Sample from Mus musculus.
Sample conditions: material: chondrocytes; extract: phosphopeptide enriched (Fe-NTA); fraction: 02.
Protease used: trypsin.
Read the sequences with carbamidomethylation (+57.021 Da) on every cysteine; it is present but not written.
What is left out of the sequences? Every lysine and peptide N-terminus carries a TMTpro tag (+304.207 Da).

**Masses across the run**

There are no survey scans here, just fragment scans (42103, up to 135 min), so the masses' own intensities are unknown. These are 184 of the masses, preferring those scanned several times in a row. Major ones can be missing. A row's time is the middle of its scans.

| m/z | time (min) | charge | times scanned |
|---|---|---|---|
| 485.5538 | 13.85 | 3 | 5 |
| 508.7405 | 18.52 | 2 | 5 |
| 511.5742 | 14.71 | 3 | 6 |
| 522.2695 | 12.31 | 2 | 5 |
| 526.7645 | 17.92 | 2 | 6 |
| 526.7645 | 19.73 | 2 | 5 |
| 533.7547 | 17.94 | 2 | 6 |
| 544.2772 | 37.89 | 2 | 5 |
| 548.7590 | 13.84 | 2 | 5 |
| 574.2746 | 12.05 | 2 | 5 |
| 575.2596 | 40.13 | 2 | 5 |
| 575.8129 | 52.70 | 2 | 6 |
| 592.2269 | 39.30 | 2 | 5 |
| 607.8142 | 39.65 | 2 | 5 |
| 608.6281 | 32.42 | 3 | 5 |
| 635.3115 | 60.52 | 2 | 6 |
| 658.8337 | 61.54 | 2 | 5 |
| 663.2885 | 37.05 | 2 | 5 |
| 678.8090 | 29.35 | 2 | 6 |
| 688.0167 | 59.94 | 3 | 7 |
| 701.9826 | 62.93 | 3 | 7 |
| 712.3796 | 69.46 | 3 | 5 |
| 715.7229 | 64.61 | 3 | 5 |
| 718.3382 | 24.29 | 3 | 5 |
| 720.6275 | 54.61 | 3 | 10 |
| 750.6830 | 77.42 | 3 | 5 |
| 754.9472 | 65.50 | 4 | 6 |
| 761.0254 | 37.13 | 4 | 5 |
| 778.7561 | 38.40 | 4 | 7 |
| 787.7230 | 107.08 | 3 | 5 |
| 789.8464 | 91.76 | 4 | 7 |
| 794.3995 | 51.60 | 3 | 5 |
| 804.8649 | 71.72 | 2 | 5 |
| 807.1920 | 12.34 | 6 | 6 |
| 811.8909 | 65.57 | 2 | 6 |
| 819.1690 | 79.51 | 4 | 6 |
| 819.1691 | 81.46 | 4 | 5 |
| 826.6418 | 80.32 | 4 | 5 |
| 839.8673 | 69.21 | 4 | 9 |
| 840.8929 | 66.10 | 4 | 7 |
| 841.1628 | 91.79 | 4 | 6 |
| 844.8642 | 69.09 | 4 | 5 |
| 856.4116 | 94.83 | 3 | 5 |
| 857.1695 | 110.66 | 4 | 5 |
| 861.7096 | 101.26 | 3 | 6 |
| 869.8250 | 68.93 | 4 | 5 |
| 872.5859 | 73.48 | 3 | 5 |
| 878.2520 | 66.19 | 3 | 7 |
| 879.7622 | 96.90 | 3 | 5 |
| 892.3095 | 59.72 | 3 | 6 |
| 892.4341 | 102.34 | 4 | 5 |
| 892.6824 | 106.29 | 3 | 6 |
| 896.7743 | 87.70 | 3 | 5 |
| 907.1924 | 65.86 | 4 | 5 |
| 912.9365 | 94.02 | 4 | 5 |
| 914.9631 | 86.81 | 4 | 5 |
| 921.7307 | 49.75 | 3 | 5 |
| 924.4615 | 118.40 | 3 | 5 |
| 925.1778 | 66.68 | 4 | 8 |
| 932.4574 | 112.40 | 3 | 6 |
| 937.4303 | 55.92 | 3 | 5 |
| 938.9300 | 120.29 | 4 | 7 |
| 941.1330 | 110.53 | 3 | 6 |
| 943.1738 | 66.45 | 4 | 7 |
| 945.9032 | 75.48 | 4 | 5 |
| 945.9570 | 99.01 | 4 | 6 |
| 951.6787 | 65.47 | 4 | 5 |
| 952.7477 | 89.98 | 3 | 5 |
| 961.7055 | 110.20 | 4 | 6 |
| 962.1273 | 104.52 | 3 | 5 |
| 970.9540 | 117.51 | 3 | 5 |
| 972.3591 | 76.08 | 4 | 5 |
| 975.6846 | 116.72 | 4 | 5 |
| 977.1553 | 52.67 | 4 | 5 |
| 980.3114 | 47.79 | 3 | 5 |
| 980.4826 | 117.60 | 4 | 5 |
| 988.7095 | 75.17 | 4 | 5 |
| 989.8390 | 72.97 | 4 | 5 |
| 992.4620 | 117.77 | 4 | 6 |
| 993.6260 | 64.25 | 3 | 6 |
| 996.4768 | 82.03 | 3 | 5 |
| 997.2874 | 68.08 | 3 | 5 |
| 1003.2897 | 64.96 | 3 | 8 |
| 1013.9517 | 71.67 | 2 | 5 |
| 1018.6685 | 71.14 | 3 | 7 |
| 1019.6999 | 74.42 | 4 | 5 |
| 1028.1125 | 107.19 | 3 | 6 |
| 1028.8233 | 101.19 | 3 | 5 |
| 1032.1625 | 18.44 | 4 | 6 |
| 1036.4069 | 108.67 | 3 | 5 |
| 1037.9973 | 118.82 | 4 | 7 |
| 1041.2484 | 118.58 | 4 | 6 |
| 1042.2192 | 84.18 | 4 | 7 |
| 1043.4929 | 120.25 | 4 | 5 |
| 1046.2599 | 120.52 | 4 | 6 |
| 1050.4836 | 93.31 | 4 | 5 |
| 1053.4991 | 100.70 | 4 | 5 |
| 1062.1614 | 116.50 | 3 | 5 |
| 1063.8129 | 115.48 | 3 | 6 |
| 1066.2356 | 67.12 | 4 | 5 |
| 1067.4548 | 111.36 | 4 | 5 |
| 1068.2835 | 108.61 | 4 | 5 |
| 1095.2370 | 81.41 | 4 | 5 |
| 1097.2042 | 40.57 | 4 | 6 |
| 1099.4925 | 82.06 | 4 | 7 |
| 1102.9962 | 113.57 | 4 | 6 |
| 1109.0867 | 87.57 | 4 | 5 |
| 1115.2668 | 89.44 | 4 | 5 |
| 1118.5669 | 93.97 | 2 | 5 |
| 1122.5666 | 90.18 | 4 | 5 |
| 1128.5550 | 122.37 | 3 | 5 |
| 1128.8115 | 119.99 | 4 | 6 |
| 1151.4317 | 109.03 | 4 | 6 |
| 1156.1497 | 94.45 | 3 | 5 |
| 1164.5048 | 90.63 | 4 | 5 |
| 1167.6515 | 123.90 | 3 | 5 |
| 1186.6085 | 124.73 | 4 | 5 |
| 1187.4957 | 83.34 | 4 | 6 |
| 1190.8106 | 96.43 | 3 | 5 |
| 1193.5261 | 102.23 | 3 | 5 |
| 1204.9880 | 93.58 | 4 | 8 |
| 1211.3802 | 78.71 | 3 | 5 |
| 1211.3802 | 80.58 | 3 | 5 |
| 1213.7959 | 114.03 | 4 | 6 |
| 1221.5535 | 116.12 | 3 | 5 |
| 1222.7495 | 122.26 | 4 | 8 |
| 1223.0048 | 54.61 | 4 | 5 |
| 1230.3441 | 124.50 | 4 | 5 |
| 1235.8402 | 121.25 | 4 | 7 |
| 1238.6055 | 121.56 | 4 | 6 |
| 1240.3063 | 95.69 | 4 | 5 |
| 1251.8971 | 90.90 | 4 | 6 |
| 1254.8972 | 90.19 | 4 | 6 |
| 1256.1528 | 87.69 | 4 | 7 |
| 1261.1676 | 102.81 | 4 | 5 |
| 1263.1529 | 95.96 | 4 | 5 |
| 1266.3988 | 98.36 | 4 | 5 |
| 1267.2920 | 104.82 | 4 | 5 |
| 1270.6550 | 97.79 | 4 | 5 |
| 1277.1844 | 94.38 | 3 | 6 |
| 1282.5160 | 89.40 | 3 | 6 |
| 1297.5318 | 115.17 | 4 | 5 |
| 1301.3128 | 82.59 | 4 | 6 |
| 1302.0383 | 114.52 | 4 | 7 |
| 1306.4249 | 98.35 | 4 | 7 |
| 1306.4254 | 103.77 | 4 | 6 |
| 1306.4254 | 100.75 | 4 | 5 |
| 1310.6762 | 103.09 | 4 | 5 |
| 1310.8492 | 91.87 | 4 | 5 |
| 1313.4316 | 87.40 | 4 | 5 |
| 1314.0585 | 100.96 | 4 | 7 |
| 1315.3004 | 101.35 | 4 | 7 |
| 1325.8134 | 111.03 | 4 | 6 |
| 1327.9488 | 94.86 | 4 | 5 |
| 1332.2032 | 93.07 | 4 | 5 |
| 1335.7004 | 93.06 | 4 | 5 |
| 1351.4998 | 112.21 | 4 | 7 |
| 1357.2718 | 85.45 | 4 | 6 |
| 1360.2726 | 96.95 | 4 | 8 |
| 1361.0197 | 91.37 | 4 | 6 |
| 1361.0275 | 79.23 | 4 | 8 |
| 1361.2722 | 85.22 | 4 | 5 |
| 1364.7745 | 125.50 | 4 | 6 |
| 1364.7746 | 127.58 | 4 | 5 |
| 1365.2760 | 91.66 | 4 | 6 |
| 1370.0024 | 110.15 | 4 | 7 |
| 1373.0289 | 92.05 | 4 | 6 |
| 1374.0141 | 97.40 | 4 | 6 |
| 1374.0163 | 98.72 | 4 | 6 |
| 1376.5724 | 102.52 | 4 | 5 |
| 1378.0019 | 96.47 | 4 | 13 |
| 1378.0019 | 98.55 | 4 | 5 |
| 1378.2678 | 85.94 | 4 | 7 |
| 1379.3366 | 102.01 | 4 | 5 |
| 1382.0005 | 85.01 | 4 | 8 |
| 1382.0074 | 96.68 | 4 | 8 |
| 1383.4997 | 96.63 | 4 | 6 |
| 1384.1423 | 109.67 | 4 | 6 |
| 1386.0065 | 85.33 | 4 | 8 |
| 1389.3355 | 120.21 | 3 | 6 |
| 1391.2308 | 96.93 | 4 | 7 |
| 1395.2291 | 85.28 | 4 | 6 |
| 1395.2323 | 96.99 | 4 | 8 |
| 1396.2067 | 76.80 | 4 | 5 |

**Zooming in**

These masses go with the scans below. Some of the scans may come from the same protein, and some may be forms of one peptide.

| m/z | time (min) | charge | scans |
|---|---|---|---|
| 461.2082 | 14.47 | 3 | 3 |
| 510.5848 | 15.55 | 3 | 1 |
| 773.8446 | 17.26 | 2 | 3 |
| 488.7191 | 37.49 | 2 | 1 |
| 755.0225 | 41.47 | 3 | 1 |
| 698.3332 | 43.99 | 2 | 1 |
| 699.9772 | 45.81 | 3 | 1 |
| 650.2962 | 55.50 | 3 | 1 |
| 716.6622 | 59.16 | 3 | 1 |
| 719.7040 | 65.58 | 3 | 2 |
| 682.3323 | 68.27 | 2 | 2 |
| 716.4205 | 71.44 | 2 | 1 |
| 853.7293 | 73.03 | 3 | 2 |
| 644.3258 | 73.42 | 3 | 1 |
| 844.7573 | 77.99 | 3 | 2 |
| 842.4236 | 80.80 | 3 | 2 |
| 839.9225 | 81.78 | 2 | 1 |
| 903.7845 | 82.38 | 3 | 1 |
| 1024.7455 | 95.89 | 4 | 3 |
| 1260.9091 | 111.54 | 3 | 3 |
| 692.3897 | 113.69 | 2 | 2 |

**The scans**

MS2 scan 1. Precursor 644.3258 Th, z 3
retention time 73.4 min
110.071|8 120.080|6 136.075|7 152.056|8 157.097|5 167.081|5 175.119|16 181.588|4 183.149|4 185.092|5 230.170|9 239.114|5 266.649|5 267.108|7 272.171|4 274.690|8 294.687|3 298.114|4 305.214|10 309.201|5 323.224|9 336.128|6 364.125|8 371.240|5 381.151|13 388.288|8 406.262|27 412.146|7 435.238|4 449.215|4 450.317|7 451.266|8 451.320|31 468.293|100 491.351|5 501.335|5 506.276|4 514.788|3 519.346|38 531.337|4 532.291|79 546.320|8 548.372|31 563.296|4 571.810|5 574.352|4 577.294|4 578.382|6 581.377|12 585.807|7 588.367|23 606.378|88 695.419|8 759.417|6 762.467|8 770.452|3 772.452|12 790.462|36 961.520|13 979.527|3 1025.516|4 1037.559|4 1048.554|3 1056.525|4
Best hit: TISPSTS[Phospho]NNIPLM[Oxidation]R
Estimated probability: 0.85
Also possible: TISPST[Phospho]SNNIPLM[Oxidation]R, probability 0.10; TISPS[Phospho]TSNNIPLM[Oxidation]R, probability 0.05
Source protein: Serine/threonine-protein kinase D1 (Prkd1, Q62101) (or a close relative)
Marked peaks under the best match:
468.293  y(4)-CH4SO
606.378  b(3)
532.291  y(4)
519.346  b(2)
790.462  b(5)
406.262  b(1)
588.367  b(3)-H2O
175.119  y(1)
772.452  b(5)-H2O
581.377  y(5)-CH4SO
305.214  whole tag
695.419  y(6)-CH4SO
762.467  a(5)
759.417  y(6)
578.382  a(3)
266.649  y(4)^2
501.335  b(2)-H2O
185.092  int(SP)
157.097  int(SP-CO)
491.351  a(2)
371.240  y(3)-CH4SO
167.081  int(SP-H2O)
435.238  y(3)

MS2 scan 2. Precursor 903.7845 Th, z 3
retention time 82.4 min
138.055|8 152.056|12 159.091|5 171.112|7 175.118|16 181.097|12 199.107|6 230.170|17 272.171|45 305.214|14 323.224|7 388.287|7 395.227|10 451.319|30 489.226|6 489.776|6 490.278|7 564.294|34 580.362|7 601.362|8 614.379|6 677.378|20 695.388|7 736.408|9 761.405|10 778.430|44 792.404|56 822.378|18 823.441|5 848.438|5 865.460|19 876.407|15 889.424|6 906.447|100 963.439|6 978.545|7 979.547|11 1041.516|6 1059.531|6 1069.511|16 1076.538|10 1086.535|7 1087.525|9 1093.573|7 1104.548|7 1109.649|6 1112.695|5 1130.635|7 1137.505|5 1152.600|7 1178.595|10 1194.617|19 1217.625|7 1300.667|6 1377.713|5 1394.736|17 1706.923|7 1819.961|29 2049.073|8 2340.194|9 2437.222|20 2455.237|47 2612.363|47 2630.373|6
Best hit: GSDIDNPTLTVTDISPPSRS[Phospho]PR
Estimated probability: 0.90
Also possible: GSDIDNPTLTVTDISPPS[Phospho]RSPR, probability 0.10
Source protein: mitogen-activated protein kinase kinase kinase (Map3k2, G5E8L8)
Marked peaks under the best match:
906.447  b(6)
792.404  b(5)
272.171  y(2)
778.430  y(7)-H3PO4
564.294  b(3)
1819.961  y(17)-H3PO4
677.378  b(4)
1194.617  y(11)-H3PO4
865.460  y(8)-H3PO4
1394.736  y(13)-H3PO4
175.118  y(1)
876.407  y(7)
305.214  whole tag
181.097  int(PT-H2O)
395.227  int(ISPP)
1087.525  b(8)-NH3
2340.194  b(20)-H3PO4
1217.625  b(9)
978.545  y(9)-H3PO4
490.278  y(9)-H3PO4^2 isotope
171.112  int(PT-CO)
1093.573  y(10)-H3PO4
1086.535  b(8)-H2O
1104.548  b(8)
489.776  y(9)-H3PO4^2
1300.667  b(10)-H2O
889.424  b(6)-NH3
963.439  y(8)
199.107  int(PT)

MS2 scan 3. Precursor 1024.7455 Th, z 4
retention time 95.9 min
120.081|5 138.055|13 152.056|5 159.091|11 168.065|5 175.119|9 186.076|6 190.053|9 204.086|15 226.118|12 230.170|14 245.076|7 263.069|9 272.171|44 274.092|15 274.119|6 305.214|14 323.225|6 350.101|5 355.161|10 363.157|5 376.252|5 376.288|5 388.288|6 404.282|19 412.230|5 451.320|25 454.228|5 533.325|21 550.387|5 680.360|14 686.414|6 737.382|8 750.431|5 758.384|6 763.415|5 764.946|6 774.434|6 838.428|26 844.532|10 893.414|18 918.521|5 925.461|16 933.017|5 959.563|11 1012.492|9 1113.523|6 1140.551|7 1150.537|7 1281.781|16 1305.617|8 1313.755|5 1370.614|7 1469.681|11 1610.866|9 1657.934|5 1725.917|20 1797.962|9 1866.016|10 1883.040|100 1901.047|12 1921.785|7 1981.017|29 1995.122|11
Best hit: VEM[Oxidation]GTSSQNDVDM[Oxidation]SWIPQETLNQINKAS[Phospho]PR
Estimated probability: 0.90
Source protein: Translocon-associated protein subunit alpha (Ssr1, Q9CY50)
Marked peaks:
272.171  y(2)
838.428  b(5)
533.325  b(2)
404.282  b(1)
925.461  b(6)
305.214  whole tag
680.360  b(3)
159.091  W immonium
1995.122  y(15)-H3PO4
355.161  int(PQE)
844.532  y(5)-H3PO4
175.119  y(1)
1012.492  b(7)
1305.617  b(10)-CH4SO
737.382  b(4)
1140.551  b(8)
774.434  b(5)-CH4SO
376.288  a(1)
1313.755  y(9)-H3PO4
412.230  y(4)-H3PO4
350.101  int(DM[Oxidation]S)

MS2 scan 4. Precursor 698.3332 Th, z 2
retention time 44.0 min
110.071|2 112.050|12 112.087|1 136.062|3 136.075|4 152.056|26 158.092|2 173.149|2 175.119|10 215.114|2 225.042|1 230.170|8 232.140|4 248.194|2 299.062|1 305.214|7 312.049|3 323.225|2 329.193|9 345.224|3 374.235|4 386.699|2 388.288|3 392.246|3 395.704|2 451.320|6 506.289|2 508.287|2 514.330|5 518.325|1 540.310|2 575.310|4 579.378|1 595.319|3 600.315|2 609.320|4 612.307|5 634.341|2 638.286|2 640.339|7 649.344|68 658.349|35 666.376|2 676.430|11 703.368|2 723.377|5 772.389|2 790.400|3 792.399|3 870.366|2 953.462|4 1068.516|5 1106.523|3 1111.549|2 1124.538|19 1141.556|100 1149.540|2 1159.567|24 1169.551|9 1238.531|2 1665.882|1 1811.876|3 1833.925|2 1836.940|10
Best hit: SNS[Phospho]QSYIGR
Estimated probability: 0.99
Source protein: Serine/threonine-protein kinase D1 (Prkd1, Q62101)
Marked peaks:
649.344  prec-H3PO4^2
175.119  y(1)
305.214  whole tag
723.377  y(6)
953.462  b(6)-H3PO4
136.075  Y immonium
575.310  b(3)-H3PO4
232.140  y(2)
392.246  b(1)
790.400  b(5)-H3PO4
595.319  y(5)
345.224  y(3)
792.399  y(7)-H3PO4
215.114  y(2)-NH3
508.287  y(4)
158.092  y(1)-NH3
506.289  b(2)
703.368  b(4)-H3PO4
870.366  b(5)-H2O
112.087  R-NH3 immonium

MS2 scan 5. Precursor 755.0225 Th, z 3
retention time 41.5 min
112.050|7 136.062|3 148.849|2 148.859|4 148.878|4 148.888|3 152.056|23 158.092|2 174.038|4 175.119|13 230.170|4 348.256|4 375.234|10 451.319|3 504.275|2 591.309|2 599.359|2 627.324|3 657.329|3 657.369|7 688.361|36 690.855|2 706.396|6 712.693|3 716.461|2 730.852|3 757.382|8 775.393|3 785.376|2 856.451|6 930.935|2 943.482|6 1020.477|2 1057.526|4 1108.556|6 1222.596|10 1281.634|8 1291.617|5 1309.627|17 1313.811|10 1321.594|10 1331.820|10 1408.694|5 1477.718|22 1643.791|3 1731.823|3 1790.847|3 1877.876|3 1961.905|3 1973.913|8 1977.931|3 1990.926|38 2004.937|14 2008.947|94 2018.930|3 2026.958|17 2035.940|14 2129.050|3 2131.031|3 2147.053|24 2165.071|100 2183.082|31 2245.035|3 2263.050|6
Best hit: ERESSTNNSVS[Phospho]PSESLR
Estimated probability: 0.99
Source protein: Transducin-like enhancer protein 3 (Tle3, Q08122)
Marked peaks:
688.361  y(6)
1477.718  b(11)-H3PO4
1309.627  b(9)
175.119  y(1)
375.234  y(3)
1222.596  b(8)
1281.634  a(9)
757.382  y(7)-H3PO4
943.482  y(9)-H3PO4
2263.050  prec
856.451  y(8)-H3PO4
1108.556  b(7)
1291.617  b(9)-H2O
1408.694  b(10)
1057.526  y(10)-H3PO4
1877.876  b(15)-H3PO4
1790.847  b(14)-H3PO4
1731.823  y(16)-H3PO4
591.309  y(5)
158.092  y(1)-NH3
504.275  y(4)

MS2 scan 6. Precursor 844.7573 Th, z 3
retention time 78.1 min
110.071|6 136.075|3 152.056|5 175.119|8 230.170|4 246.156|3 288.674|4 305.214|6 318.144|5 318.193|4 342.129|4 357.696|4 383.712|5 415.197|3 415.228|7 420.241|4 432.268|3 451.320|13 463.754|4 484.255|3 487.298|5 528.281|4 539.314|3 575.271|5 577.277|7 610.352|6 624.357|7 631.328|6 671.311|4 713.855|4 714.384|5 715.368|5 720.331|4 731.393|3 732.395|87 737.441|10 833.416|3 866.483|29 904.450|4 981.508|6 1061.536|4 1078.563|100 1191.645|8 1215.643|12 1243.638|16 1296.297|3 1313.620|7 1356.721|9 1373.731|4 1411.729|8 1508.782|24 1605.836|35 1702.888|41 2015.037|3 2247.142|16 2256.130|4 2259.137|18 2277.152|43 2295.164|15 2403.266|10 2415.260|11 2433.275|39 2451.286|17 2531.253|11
Best hit: DRSS[Phospho]PPPGYIPDELHQIAR
Estimated probability: 0.95
Also possible: DRS[Phospho]SPPPGYIPDELHQIAR, probability 0.05
Source protein: mitogen-activated protein kinase kinase kinase (Map3k2, G5E8L8)
Marked peaks under the best match:
1078.563  y(9)
732.395  b(4)-H3PO4
1702.888  y(15)
1605.836  y(14)
866.483  y(7)
1508.782  y(13)
1243.638  b(9)-H3PO4
737.441  y(6)
1356.721  b(10)-H3PO4
1191.645  y(10)
175.119  y(1)
1411.729  y(12)
415.228  b(5)-H3PO4^2
624.357  y(5)
981.508  y(8)
110.071  H immonium
305.214  whole tag
318.144  int(PGY)
487.298  y(4)
1061.536  y(9)-NH3
288.674  b(2)^2
671.311  b(9)^2
463.754  b(6)-H3PO4^2
342.129  int(PDE)
720.331  int(PDELHQ)
420.241  b(1)
528.281  int(PPGYI)
2015.037  y(18)-H3PO4
415.197  int(PPGY)
246.156  y(2)
136.075  Y immonium

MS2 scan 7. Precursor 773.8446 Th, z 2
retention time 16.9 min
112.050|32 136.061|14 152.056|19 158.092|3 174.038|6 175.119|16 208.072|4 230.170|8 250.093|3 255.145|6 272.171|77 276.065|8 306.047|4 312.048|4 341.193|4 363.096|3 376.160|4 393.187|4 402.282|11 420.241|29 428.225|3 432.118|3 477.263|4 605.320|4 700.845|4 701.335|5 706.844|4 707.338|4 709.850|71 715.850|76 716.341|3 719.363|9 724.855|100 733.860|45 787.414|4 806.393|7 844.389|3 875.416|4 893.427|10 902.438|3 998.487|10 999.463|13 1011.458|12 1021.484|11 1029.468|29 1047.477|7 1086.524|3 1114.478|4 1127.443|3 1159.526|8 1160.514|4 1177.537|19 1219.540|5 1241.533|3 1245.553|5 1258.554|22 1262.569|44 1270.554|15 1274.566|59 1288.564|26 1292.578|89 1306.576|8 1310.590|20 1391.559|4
Best hit: DGQNSSQSS[Phospho]PR
Estimated probability: 0.95
Source protein: F-actin-uncapping protein LRRC16A (Carmil1, Q6EDY6)
Marked peaks:
724.855  prec-H3PO4^2
272.171  y(2)
420.241  b(1)
1029.468  y(10)-H3PO4
1177.537  b(9)-H3PO4
175.119  y(1)
1021.484  b(7)
893.427  b(6)
719.363  b(4)
806.393  b(5)
255.145  y(2)-NH3
875.416  b(6)-H2O
477.263  b(2)
341.193  y(3)-H3PO4
605.320  b(3)
428.225  y(4)-H3PO4
158.092  y(1)-NH3
1127.443  y(10)
844.389  y(8)-H3PO4

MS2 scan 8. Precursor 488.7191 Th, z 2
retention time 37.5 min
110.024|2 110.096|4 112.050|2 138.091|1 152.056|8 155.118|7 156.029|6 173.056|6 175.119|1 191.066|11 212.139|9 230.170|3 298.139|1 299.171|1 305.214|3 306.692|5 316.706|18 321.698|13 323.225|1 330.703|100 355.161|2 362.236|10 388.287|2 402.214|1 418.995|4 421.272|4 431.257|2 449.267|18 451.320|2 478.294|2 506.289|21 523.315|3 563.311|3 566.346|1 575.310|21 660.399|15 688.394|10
Best hit: GSGS[Phospho]LDG
Estimated probability: 0.99
Source protein: NF-kappa-B inhibitor-interacting Ras-like protein 2 (Nkiras2, Q9CR56)
Marked peaks:
506.289  b(3)
575.310  b(4)-H3PO4
449.267  b(2)
191.066  y(2)
688.394  b(5)-H3PO4
362.236  b(1)
173.056  y(2)-H2O
421.272  a(2)
305.214  whole tag
431.257  b(2)-H2O
478.294  a(3)

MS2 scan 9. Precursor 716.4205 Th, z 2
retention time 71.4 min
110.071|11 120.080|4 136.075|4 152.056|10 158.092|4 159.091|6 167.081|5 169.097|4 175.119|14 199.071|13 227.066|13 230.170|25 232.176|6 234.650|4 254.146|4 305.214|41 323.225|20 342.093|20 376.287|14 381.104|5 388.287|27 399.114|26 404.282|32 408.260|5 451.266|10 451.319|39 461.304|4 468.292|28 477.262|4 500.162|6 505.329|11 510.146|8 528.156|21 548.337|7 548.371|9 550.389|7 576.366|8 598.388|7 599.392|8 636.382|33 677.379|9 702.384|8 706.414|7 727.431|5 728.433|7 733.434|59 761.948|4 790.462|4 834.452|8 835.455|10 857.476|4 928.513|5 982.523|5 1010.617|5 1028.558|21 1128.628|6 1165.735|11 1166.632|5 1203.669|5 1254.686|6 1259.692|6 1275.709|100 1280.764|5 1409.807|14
Best hit: VTAEEFK
Estimated probability: 0.99
Source protein: Peptidyl-prolyl cis-trans isomerase FKBP9 (Fkbp9, Q9Z247)
Marked peaks:
305.214  whole tag
451.319  y(1)
404.282  b(1)
1028.558  y(6)
376.287  a(1)
505.329  b(2)
548.371  a(3)
576.366  b(3)
834.452  b(5)
598.388  y(2)
727.431  y(3)
120.080  F immonium

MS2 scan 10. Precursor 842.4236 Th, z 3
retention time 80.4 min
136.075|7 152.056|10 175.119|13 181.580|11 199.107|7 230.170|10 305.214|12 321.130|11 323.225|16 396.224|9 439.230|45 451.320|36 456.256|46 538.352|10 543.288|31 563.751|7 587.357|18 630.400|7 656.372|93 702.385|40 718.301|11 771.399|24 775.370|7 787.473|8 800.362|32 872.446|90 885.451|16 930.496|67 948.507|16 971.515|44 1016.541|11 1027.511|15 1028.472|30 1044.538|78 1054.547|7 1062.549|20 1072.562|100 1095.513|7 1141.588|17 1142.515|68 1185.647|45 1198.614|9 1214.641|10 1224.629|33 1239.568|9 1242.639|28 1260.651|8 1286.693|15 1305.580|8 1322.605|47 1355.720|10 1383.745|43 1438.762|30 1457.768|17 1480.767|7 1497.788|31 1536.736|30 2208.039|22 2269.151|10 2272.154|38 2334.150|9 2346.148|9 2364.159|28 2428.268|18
Best hit: RGS[Phospho]DIDNPTLTVTDISPPSR
Estimated probability: 0.99
Source protein: mitogen-activated protein kinase kinase kinase (Map3k2, G5E8L8)
Marked peaks:
1072.562  y(10)
656.372  y(6)
872.446  y(8)
1044.538  b(7)-H3PO4
1142.515  b(7)
930.496  b(6)-H3PO4
1322.605  b(9)-H2O
456.256  y(4)
439.230  y(4)-NH3
1185.647  y(11)
971.515  y(9)
1383.745  y(13)
702.385  b(4)-H3PO4
800.362  b(4)
543.288  y(5)
1497.788  y(14)
1028.472  b(6)
1536.736  b(11)-H2O
1242.639  b(9)-H3PO4
771.399  y(7)
587.357  b(3)-H3PO4
1141.588  b(8)-H3PO4
1286.693  y(12)
175.119  y(1)
305.214  whole tag
1355.720  b(10)-H3PO4
1239.568  b(8)
1480.767  y(14)-NH3
199.107  int(PT)
1054.547  y(10)-H2O

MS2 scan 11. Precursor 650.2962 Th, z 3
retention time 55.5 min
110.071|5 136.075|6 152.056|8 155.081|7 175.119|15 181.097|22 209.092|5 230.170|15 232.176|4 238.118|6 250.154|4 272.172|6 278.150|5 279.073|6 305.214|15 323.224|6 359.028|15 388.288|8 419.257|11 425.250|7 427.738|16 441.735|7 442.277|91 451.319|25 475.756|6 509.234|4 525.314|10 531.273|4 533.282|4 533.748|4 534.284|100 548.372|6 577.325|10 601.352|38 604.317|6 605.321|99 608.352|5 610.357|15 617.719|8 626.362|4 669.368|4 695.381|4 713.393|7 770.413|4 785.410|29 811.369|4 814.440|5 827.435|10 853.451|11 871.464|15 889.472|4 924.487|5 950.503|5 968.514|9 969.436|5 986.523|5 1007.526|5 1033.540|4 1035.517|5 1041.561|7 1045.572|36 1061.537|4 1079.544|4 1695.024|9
Best hit: NDAPT[Phospho]PGTSTT[Phospho]PGLR
Estimated probability: 0.95
Source protein: Transducin-like enhancer protein 3 (Tle3, Q08122)
Marked peaks:
534.284  b(2)
605.321  b(3)
442.277  y(4)
785.410  b(5)-H3PO4
175.119  y(1)
305.214  whole tag
871.464  y(9)-H3PO4
419.257  b(1)
525.314  y(5)-H3PO4
577.325  a(3)
968.514  y(10)-H3PO4
155.081  int(PG)
425.250  y(4)-NH3
713.393  y(7)-H3PO4
279.073  int(PT[Phospho])
814.440  y(8)-H3PO4
969.436  y(9)
533.748  y(10)^2
626.362  y(6)-H3PO4
811.369  y(7)

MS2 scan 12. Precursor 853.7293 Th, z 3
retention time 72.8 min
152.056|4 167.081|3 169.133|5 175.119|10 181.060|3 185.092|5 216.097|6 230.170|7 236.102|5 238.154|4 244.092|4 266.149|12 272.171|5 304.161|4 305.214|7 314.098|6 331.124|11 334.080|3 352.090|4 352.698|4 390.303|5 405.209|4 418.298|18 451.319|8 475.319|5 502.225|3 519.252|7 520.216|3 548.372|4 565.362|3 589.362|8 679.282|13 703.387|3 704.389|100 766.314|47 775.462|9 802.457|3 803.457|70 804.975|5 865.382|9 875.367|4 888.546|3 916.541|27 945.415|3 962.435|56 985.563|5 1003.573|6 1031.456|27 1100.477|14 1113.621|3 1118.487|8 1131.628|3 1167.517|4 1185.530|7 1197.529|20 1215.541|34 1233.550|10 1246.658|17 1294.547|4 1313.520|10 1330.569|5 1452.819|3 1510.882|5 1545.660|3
Best hit: LGNDVISQDPSS[Phospho]PVSCNTER
Estimated probability: 0.98
Source protein: F-actin-uncapping protein LRRC16A (Carmil1, Q6EDY6)
Marked peaks:
704.389  b(4)
803.457  b(5)
962.435  y(8)
766.314  y(6)
1215.541  y(11)-H3PO4
916.541  b(6)
1031.456  y(9)-H3PO4
418.298  b(1)
1246.658  b(9)
679.282  y(5)
331.124  int(SQD)
175.119  y(1)
1313.520  y(11)
775.462  a(5)
865.382  y(7)
1118.487  y(10)-H3PO4
589.362  b(3)
519.252  y(4)
305.214  whole tag
216.097  int(SQ)
1003.573  b(7)
475.319  b(2)
985.563  b(7)-H2O
390.303  a(1)
185.092  int(PS)
1330.569  y(12)-H3PO4
405.209  y(3)
352.090  int(PSS[Phospho])
304.161  y(2)
244.092  int(QD)
167.081  int(PS-H2O)
945.415  y(8)-NH3
888.546  a(6)
1131.628  b(8)
1113.621  b(8)-H2O
502.225  y(4)-NH3
1545.660  y(14)-H3PO4
334.080  int(PSS[Phospho]-H2O)

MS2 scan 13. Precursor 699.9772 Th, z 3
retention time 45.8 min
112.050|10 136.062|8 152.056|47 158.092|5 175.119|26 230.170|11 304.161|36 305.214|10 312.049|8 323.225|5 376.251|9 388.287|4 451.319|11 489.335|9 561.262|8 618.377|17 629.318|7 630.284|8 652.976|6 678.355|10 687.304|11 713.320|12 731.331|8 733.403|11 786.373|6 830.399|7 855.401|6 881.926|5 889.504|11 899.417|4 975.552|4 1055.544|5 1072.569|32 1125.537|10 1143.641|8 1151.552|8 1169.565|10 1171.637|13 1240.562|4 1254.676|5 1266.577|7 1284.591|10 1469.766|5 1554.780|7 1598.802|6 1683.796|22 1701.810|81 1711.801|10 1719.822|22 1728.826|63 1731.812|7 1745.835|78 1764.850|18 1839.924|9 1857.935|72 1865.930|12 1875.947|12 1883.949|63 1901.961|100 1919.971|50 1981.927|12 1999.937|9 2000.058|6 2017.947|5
Best hit: ALEDRNS[Phospho]VTS[Phospho]QEER
Estimated probability: 0.95
Also possible: ALEDRNS[Phospho]VT[Phospho]SQEER, probability 0.05
Source protein: Zinc finger protein 423 (Znf423, Q80TS5)
Marked peaks under the best match:
304.161  y(2)
1072.569  b(7)-H3PO4
175.119  y(1)
618.377  b(3)
1171.637  b(8)-H3PO4
733.403  b(4)
889.504  b(5)
305.214  whole tag
489.335  b(2)
376.251  b(1)
630.284  y(5)-H3PO4
561.262  y(4)
731.331  y(6)-H3PO4
830.399  y(7)-H3PO4
158.092  y(1)-NH3

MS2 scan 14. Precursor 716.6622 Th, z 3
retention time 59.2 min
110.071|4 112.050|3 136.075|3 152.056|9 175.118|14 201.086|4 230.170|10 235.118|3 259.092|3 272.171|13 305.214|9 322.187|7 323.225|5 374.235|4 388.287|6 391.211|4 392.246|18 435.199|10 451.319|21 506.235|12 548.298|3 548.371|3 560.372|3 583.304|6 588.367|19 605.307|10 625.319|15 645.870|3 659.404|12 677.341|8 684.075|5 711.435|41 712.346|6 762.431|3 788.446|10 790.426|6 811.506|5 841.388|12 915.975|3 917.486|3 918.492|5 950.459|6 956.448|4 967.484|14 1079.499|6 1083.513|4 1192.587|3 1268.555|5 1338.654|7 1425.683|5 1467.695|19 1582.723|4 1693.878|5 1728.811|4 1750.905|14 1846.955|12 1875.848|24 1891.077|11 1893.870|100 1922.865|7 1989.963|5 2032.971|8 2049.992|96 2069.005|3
Best hit: YDEELEGERPHS[Phospho]FR
Estimated probability: 0.99
Source protein: U4/U6.U5 tri-snRNP-associated protein 1 (Sart1, Q9Z315)
Marked peaks:
1467.695  y(12)-H3PO4
625.319  y(5)-H3PO4
175.118  y(1)
967.484  y(8)-H3PO4
841.388  b(4)
605.307  y(10)-H3PO4^2
305.214  whole tag
1338.654  y(11)-H3PO4
322.187  y(2)
583.304  b(2)
712.346  b(3)
1425.683  b(9)
391.211  y(3)-H3PO4
110.071  H immonium
1728.811  b(12)-H3PO4
1582.723  y(13)-H3PO4
1083.513  b(6)
136.075  Y immonium

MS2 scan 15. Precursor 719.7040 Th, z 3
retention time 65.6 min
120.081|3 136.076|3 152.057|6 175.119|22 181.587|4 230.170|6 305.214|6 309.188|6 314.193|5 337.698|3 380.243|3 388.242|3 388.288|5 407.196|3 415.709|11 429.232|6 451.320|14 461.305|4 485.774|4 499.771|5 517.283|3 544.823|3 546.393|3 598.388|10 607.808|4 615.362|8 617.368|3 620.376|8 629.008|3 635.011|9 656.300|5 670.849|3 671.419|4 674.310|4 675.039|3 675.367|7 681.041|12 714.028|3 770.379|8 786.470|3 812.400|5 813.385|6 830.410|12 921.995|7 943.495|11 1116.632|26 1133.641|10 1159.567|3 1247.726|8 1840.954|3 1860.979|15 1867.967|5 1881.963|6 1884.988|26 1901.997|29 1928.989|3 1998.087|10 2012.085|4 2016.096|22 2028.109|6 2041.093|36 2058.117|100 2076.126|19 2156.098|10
Best hit: RSS[Phospho]GLISELPSEEGRR
Estimated probability: 0.50
Also possible: RS[Phospho]SGLISELPSEEGRR, probability 0.45
Source protein: F-actin-uncapping protein LRRC16A (Carmil1, Q6EDY6)
Marked peaks under the best match:
1116.632  b(8)-H3PO4
175.119  y(1)
830.410  y(7)
943.495  y(8)
415.709  y(7)^2
615.362  b(9)-H3PO4^2
305.214  whole tag
813.385  y(7)-NH3
309.188  b(3)-H3PO4^2
656.300  int(PSEEGR)
812.400  y(7)-H2O
499.771  b(6)^2
314.193  y(2)-NH3
607.808  b(8)^2
388.242  y(3)
714.028  prec-NH3^3
517.283  y(4)
337.698  b(4)-H3PO4^2
407.196  y(7)-NH3^2
1159.567  y(10)
617.368  b(3)-H3PO4

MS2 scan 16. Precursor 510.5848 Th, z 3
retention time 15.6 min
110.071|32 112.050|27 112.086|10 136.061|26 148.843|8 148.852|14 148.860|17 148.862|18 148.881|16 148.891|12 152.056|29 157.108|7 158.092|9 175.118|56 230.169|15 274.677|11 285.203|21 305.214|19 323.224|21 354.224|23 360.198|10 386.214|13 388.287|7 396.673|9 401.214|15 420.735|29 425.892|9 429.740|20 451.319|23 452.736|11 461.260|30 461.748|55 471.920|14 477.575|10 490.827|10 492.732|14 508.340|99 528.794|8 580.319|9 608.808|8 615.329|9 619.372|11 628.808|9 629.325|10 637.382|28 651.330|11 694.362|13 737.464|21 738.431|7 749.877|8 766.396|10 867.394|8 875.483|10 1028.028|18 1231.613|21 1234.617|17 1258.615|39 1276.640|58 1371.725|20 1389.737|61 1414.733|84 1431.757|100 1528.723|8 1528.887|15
Best hit: HVY[Phospho]T[Phospho]GGK
Estimated probability: 0.35
Also possible: SRS[Phospho]EERPER, probability 0.05; anything else, probability 0.60
Source protein: Transducin-like enhancer protein 3 (Tle3, Q08122) (or a close relative), if the peptide is right
Marked peaks under the best match:
508.340  y(2)
110.071  H immonium
451.319  y(1)
305.214  whole tag
274.677  y(3)-NH3^2
867.394  b(4)-H3PO4

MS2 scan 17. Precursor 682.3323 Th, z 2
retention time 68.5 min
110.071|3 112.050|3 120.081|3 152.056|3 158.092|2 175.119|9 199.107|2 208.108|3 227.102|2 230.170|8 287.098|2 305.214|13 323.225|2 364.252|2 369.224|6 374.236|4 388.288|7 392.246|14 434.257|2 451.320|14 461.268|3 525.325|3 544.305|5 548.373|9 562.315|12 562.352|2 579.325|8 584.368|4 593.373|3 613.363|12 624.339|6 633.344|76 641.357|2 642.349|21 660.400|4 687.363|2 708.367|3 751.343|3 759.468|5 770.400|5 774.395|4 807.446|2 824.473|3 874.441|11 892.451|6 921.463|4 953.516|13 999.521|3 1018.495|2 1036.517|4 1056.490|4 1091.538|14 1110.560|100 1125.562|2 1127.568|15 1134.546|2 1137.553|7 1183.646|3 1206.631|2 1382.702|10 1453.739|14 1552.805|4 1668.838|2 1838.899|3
Best hit: S[Phospho]PSESFIGR
Estimated probability: 0.85
Also possible: SPS[Phospho]ESFIGR, probability 0.10
Source protein: Serine/threonine-protein kinase D1 (Prkd1, Q62101)
Marked peaks under the best match:
633.344  prec-H3PO4^2
305.214  whole tag
874.441  y(8)-H2O
175.119  y(1)
579.325  y(5)
892.451  y(8)
921.463  b(6)-H3PO4
774.395  b(5)-H3PO4
708.367  y(6)
120.081  F immonium
158.092  y(1)-NH3
687.363  b(4)-H3PO4

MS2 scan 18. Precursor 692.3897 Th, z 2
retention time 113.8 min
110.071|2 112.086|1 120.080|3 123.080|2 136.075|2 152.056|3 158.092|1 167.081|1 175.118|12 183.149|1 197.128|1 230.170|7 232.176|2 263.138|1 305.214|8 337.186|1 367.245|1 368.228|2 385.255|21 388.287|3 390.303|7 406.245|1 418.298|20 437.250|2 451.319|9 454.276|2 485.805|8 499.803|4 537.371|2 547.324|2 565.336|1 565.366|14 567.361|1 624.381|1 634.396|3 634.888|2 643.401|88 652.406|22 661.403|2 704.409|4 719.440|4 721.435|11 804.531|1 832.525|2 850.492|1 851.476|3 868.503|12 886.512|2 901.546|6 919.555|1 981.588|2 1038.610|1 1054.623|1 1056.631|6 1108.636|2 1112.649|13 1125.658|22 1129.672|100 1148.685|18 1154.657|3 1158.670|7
Best hit: IFPGLS[Phospho]PLR
Estimated probability: 0.99
Source protein: F-actin-uncapping protein LRRC16A (Carmil1, Q6EDY6)
Marked peaks:
643.401  prec-H3PO4^2
385.255  y(3)
418.298  b(1)
565.366  b(2)
868.503  y(8)-H3PO4
175.118  y(1)
721.435  y(7)-H3PO4
305.214  whole tag
390.303  a(1)
901.546  b(6)-H3PO4
719.440  b(4)
120.080  F immonium
832.525  b(5)
368.228  y(3)-NH3
454.276  y(4)-H3PO4
537.371  a(2)
158.092  y(1)-NH3
567.361  y(5)-H3PO4
624.381  y(6)-H3PO4
804.531  a(5)
367.245  y(3)-H2O
112.086  R-NH3 immonium

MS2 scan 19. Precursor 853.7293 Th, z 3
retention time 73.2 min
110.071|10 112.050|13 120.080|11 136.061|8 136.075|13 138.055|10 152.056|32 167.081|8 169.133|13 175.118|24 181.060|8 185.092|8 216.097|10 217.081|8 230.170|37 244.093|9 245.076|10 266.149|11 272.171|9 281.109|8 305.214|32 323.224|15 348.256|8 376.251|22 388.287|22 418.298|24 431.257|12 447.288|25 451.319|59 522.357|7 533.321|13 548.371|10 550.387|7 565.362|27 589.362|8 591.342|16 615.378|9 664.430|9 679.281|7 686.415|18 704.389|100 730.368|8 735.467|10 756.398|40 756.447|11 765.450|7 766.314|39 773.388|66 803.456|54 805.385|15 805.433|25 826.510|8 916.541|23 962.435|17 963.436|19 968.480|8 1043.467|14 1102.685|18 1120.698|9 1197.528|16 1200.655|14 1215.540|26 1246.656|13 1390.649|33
Same precursor as scan 12 and at about the same time. Recurring here: scan 12's b(4), b(5), b(6), b(9), y(1), y(5), y(6) and y(8).
Best hit: LGNDVISQDPSS[Phospho]PVSCNTER
Estimated probability: 0.85
Also possible: LGNDVISQDPS[Phospho]SPVSCNTER, probability 0.10
Source protein: F-actin-uncapping protein LRRC16A (Carmil1, Q6EDY6)
Marked peaks under the best match:
704.389  b(4)
803.456  b(5)
766.314  y(6)
305.214  whole tag
1215.540  y(11)-H3PO4
418.298  b(1)
175.118  y(1)
916.541  b(6)
963.436  y(8) isotope
962.435  y(8)
1246.656  b(9)
589.362  b(3)
679.281  y(5)

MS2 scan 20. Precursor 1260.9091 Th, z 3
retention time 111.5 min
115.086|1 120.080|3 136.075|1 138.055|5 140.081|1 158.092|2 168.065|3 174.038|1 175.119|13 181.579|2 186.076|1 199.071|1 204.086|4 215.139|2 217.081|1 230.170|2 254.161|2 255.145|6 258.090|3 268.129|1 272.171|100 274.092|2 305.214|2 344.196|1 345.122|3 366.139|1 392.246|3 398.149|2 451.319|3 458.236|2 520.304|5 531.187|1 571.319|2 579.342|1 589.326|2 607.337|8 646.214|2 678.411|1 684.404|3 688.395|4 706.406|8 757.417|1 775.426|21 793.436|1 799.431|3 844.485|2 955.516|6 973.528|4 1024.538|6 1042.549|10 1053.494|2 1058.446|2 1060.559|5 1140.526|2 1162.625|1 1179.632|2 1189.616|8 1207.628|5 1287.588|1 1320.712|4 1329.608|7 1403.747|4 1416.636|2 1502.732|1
Best hit: SQSVS[Phospho]PTSFLTISNEGSEESPCSADDLLADPR
Estimated probability: 0.75
Also possible: SQSVSPT[Phospho]SFLTISNEGSEESPCSADDLLADPR, probability 0.15; SQSVSPTS[Phospho]FLTISNEGSEESPCSADDLLADPR, probability 0.05
Source protein: Protein FAM117B (Fam117b, Q3U3E2)
Marked peaks under the best match:
272.171  y(2)
775.426  b(5)-H3PO4
175.119  y(1)
607.337  b(3)
706.406  b(4)
1329.608  y(12)
255.145  y(2)-NH3
520.304  b(2)
1207.628  b(9)-H3PO4
1060.559  b(8)-H3PO4
1320.712  b(10)-H3PO4
973.528  b(7)-H3PO4
688.395  b(4)-H2O
392.246  b(1)
684.404  y(6)
258.090  int(PC)
120.080  F immonium
345.122  int(SPC)
799.431  y(7)
254.161  y(2)-H2O
1140.526  b(8)-H2O
1416.636  y(13)
305.214  whole tag
1053.494  b(7)-H2O
589.326  b(3)-H2O
158.092  y(1)-NH3
646.214  int(PCSADD)
571.319  y(5)
215.139  int(LT)
458.236  y(4)
1287.588  b(9)-H2O
217.081  int(SE)
678.411  a(4)
531.187  int(PCSAD)
199.071  int(SE-H2O)
579.342  a(3)

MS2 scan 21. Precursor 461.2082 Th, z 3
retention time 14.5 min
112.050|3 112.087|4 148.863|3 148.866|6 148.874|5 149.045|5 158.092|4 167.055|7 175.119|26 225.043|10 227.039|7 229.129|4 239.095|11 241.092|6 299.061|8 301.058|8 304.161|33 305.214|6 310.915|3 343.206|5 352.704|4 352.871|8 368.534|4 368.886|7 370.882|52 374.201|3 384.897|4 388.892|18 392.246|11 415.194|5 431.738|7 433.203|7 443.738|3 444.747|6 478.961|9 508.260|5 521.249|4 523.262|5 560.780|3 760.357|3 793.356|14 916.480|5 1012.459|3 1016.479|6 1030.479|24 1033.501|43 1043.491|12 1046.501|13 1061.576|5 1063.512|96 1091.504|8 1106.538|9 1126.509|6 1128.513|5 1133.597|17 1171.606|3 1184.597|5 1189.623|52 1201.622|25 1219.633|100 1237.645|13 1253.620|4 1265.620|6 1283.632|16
Best hit: SS[Phospho]SRM[Oxidation]EER
Estimated probability: 0.45
Also possible: SSS[Phospho]RM[Oxidation]EER, probability 0.40; anything else, probability 0.15
Source protein: Transcriptional repressor p66-beta (Gatad2b, Q8VHR5)
Marked peaks under the best match:
304.161  y(2)
175.119  y(1)
392.246  b(1)
433.203  y(3)
305.214  whole tag
415.194  y(3)-H2O
112.087  R-NH3 immonium
158.092  y(1)-NH3
352.704  b(4)-H3PO4^2

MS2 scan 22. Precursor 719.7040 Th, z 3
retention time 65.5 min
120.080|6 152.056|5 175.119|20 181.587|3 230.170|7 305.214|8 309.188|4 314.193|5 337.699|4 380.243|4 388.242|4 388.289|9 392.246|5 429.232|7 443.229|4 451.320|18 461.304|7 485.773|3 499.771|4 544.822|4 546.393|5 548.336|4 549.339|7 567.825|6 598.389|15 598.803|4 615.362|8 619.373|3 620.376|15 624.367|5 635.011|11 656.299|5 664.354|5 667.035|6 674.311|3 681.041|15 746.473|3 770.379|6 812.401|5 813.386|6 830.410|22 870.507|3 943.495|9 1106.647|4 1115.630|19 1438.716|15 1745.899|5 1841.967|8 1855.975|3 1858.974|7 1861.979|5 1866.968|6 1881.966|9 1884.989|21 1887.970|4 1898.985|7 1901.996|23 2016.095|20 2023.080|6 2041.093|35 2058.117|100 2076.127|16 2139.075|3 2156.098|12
Best hit: RSS[Phospho]GLISELPSEEGRR
Estimated probability: 0.50
Also possible: RS[Phospho]SGLISELPSEEGRR, probability 0.50
Source protein: F-actin-uncapping protein LRRC16A (Carmil1, Q6EDY6)
Marked peaks under the best match:
830.410  y(7)
175.119  y(1)
943.495  y(8)
305.214  whole tag
615.362  b(9)-H3PO4^2
813.386  y(7)-NH3
812.401  y(7)-H2O
314.193  y(2)-NH3
664.354  b(9)^2
309.188  b(3)-H3PO4^2
598.803  b(8)-H2O^2
388.242  y(3)
499.771  b(6)^2
443.229  b(5)^2
337.699  b(4)-H3PO4^2

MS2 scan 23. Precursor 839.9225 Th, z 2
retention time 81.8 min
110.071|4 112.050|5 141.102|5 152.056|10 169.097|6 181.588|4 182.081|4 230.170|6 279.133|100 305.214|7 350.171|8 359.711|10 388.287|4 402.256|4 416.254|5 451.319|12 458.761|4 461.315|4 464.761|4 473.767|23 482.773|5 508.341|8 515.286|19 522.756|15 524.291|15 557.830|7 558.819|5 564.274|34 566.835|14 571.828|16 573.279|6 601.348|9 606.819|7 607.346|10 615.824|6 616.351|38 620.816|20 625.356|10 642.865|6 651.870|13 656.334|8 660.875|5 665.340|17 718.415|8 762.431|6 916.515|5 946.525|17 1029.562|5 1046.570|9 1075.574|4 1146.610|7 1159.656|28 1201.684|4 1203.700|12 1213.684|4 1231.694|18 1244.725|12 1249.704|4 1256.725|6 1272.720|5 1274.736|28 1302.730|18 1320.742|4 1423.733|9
Best hit: RTSS[Phospho]LDTLAAPY
Estimated probability: 0.50
Also possible: RTS[Phospho]SLDTLAAPY, probability 0.35; RT[Phospho]SSLDTLAAPY, probability 0.10
Source protein: Protein FAM117B (Fam117b, Q3U3E2)
Marked peaks under the best match:
279.133  y(2)
616.351  b(9)-H3PO4^2
564.274  b(7)-H2O^2
473.767  b(6)-H3PO4^2
620.816  b(8)-H2O^2
1231.694  b(9)-H3PO4
1302.730  b(10)-H3PO4
946.525  b(6)-H3PO4
665.340  b(9)^2
524.291  b(7)-H3PO4^2
522.756  b(6)^2
651.870  b(10)-H3PO4^2
718.415  b(4)-H3PO4
656.334  b(9)-H2O^2
350.171  y(3)
305.214  whole tag
573.279  b(7)^2
169.097  int(AP)
141.102  int(AP-CO)
182.081  y(1)
461.315  b(1)

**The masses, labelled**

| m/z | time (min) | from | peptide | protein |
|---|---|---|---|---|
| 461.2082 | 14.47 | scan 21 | SS[Phospho]SRM[Oxidation]EER (site uncertain) | Gatad2b |
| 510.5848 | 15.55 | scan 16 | HVY[Phospho]T[Phospho]GGK (only a guess) | Tle3 (or a close relative), if the peptide is right |
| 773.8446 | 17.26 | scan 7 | DGQNSSQSS[Phospho]PR | Carmil1 |
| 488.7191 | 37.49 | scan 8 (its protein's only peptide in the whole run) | GSGS[Phospho]LDG | Nkiras2 (rests on one peptide) |
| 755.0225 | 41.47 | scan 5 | ERESSTNNSVS[Phospho]PSESLR | Tle3 |
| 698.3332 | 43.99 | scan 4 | SNS[Phospho]QSYIGR | Prkd1 |
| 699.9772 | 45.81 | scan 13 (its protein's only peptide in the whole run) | ALEDRNS[Phospho]VTS[Phospho]QEER (site uncertain) | Znf423 (rests on one peptide) |
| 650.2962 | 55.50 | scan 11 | NDAPT[Phospho]PGTSTT[Phospho]PGLR | Tle3 |
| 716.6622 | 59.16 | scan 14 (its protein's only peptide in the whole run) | YDEELEGERPHS[Phospho]FR | Sart1 (rests on one peptide) |
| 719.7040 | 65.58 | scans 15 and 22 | RSS[Phospho]GLISELPSEEGRR (site uncertain) | Carmil1 |
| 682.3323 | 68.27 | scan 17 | S[Phospho]PSESFIGR (site uncertain) | Prkd1 |
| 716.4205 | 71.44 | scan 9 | VTAEEFK | Fkbp9 |
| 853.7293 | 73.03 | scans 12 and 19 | LGNDVISQDPSS[Phospho]PVSCNTER | Carmil1 |
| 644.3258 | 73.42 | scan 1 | TISPSTS[Phospho]NNIPLM[Oxidation]R (site uncertain) | Prkd1 (or a close relative) |
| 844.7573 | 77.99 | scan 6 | DRSS[Phospho]PPPGYIPDELHQIAR (site uncertain) | Map3k2 |
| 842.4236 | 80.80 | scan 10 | RGS[Phospho]DIDNPTLTVTDISPPSR | Map3k2 |
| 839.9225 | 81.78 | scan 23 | RTSS[Phospho]LDTLAAPY (site uncertain) | Fam117b |
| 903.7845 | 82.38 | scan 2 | GSDIDNPTLTVTDISPPSRS[Phospho]PR (site uncertain) | Map3k2 |
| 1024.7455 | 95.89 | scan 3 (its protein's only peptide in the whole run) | VEM[Oxidation]GTSSQNDVDM[Oxidation]SWIPQETLNQINKAS[Phospho]PR | Ssr1 (rests on one peptide) |
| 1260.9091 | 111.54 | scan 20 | SQSVS[Phospho]PTSFLTISNEGSEESPCSADDLLADPR (site uncertain) | Fam117b |
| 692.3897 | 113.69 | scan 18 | IFPGLS[Phospho]PLR | Carmil1 |

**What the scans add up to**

- Scans 1, 4 and 17: 3 peptides of Serine/threonine-protein kinase D1 (Prkd1, Q62101). These scans cover residues 241-249, 253-261 and 401-414 of its 918 residues. 1 of the peptides could also come from a close relative.
- Scans 2, 6 and 10: 3 peptides of mitogen-activated protein kinase kinase kinase (Map3k2, G5E8L8). These scans cover residues 161-179 and 329-351 of its 619 residues.
- Scans 5 and 11: 2 peptides of Transducin-like enhancer protein 3 (Tle3, Q08122). These scans cover residues 193-209 and 324-338 of its 772 residues. Scan 16 may belong here too.
- Scans 7, 12, 15, 18, 19 and 22: 4 peptides of F-actin-uncapping protein LRRC16A (Carmil1, Q6EDY6). These scans cover residues 117-125, 970-985, 1187-1206 and 1315-1325 of its 1374 residues.
- Scans 20 and 23: 2 peptides of Protein FAM117B (Fam117b, Q3U3E2). These scans cover residues 213-224 and 405-436 of its 584 residues.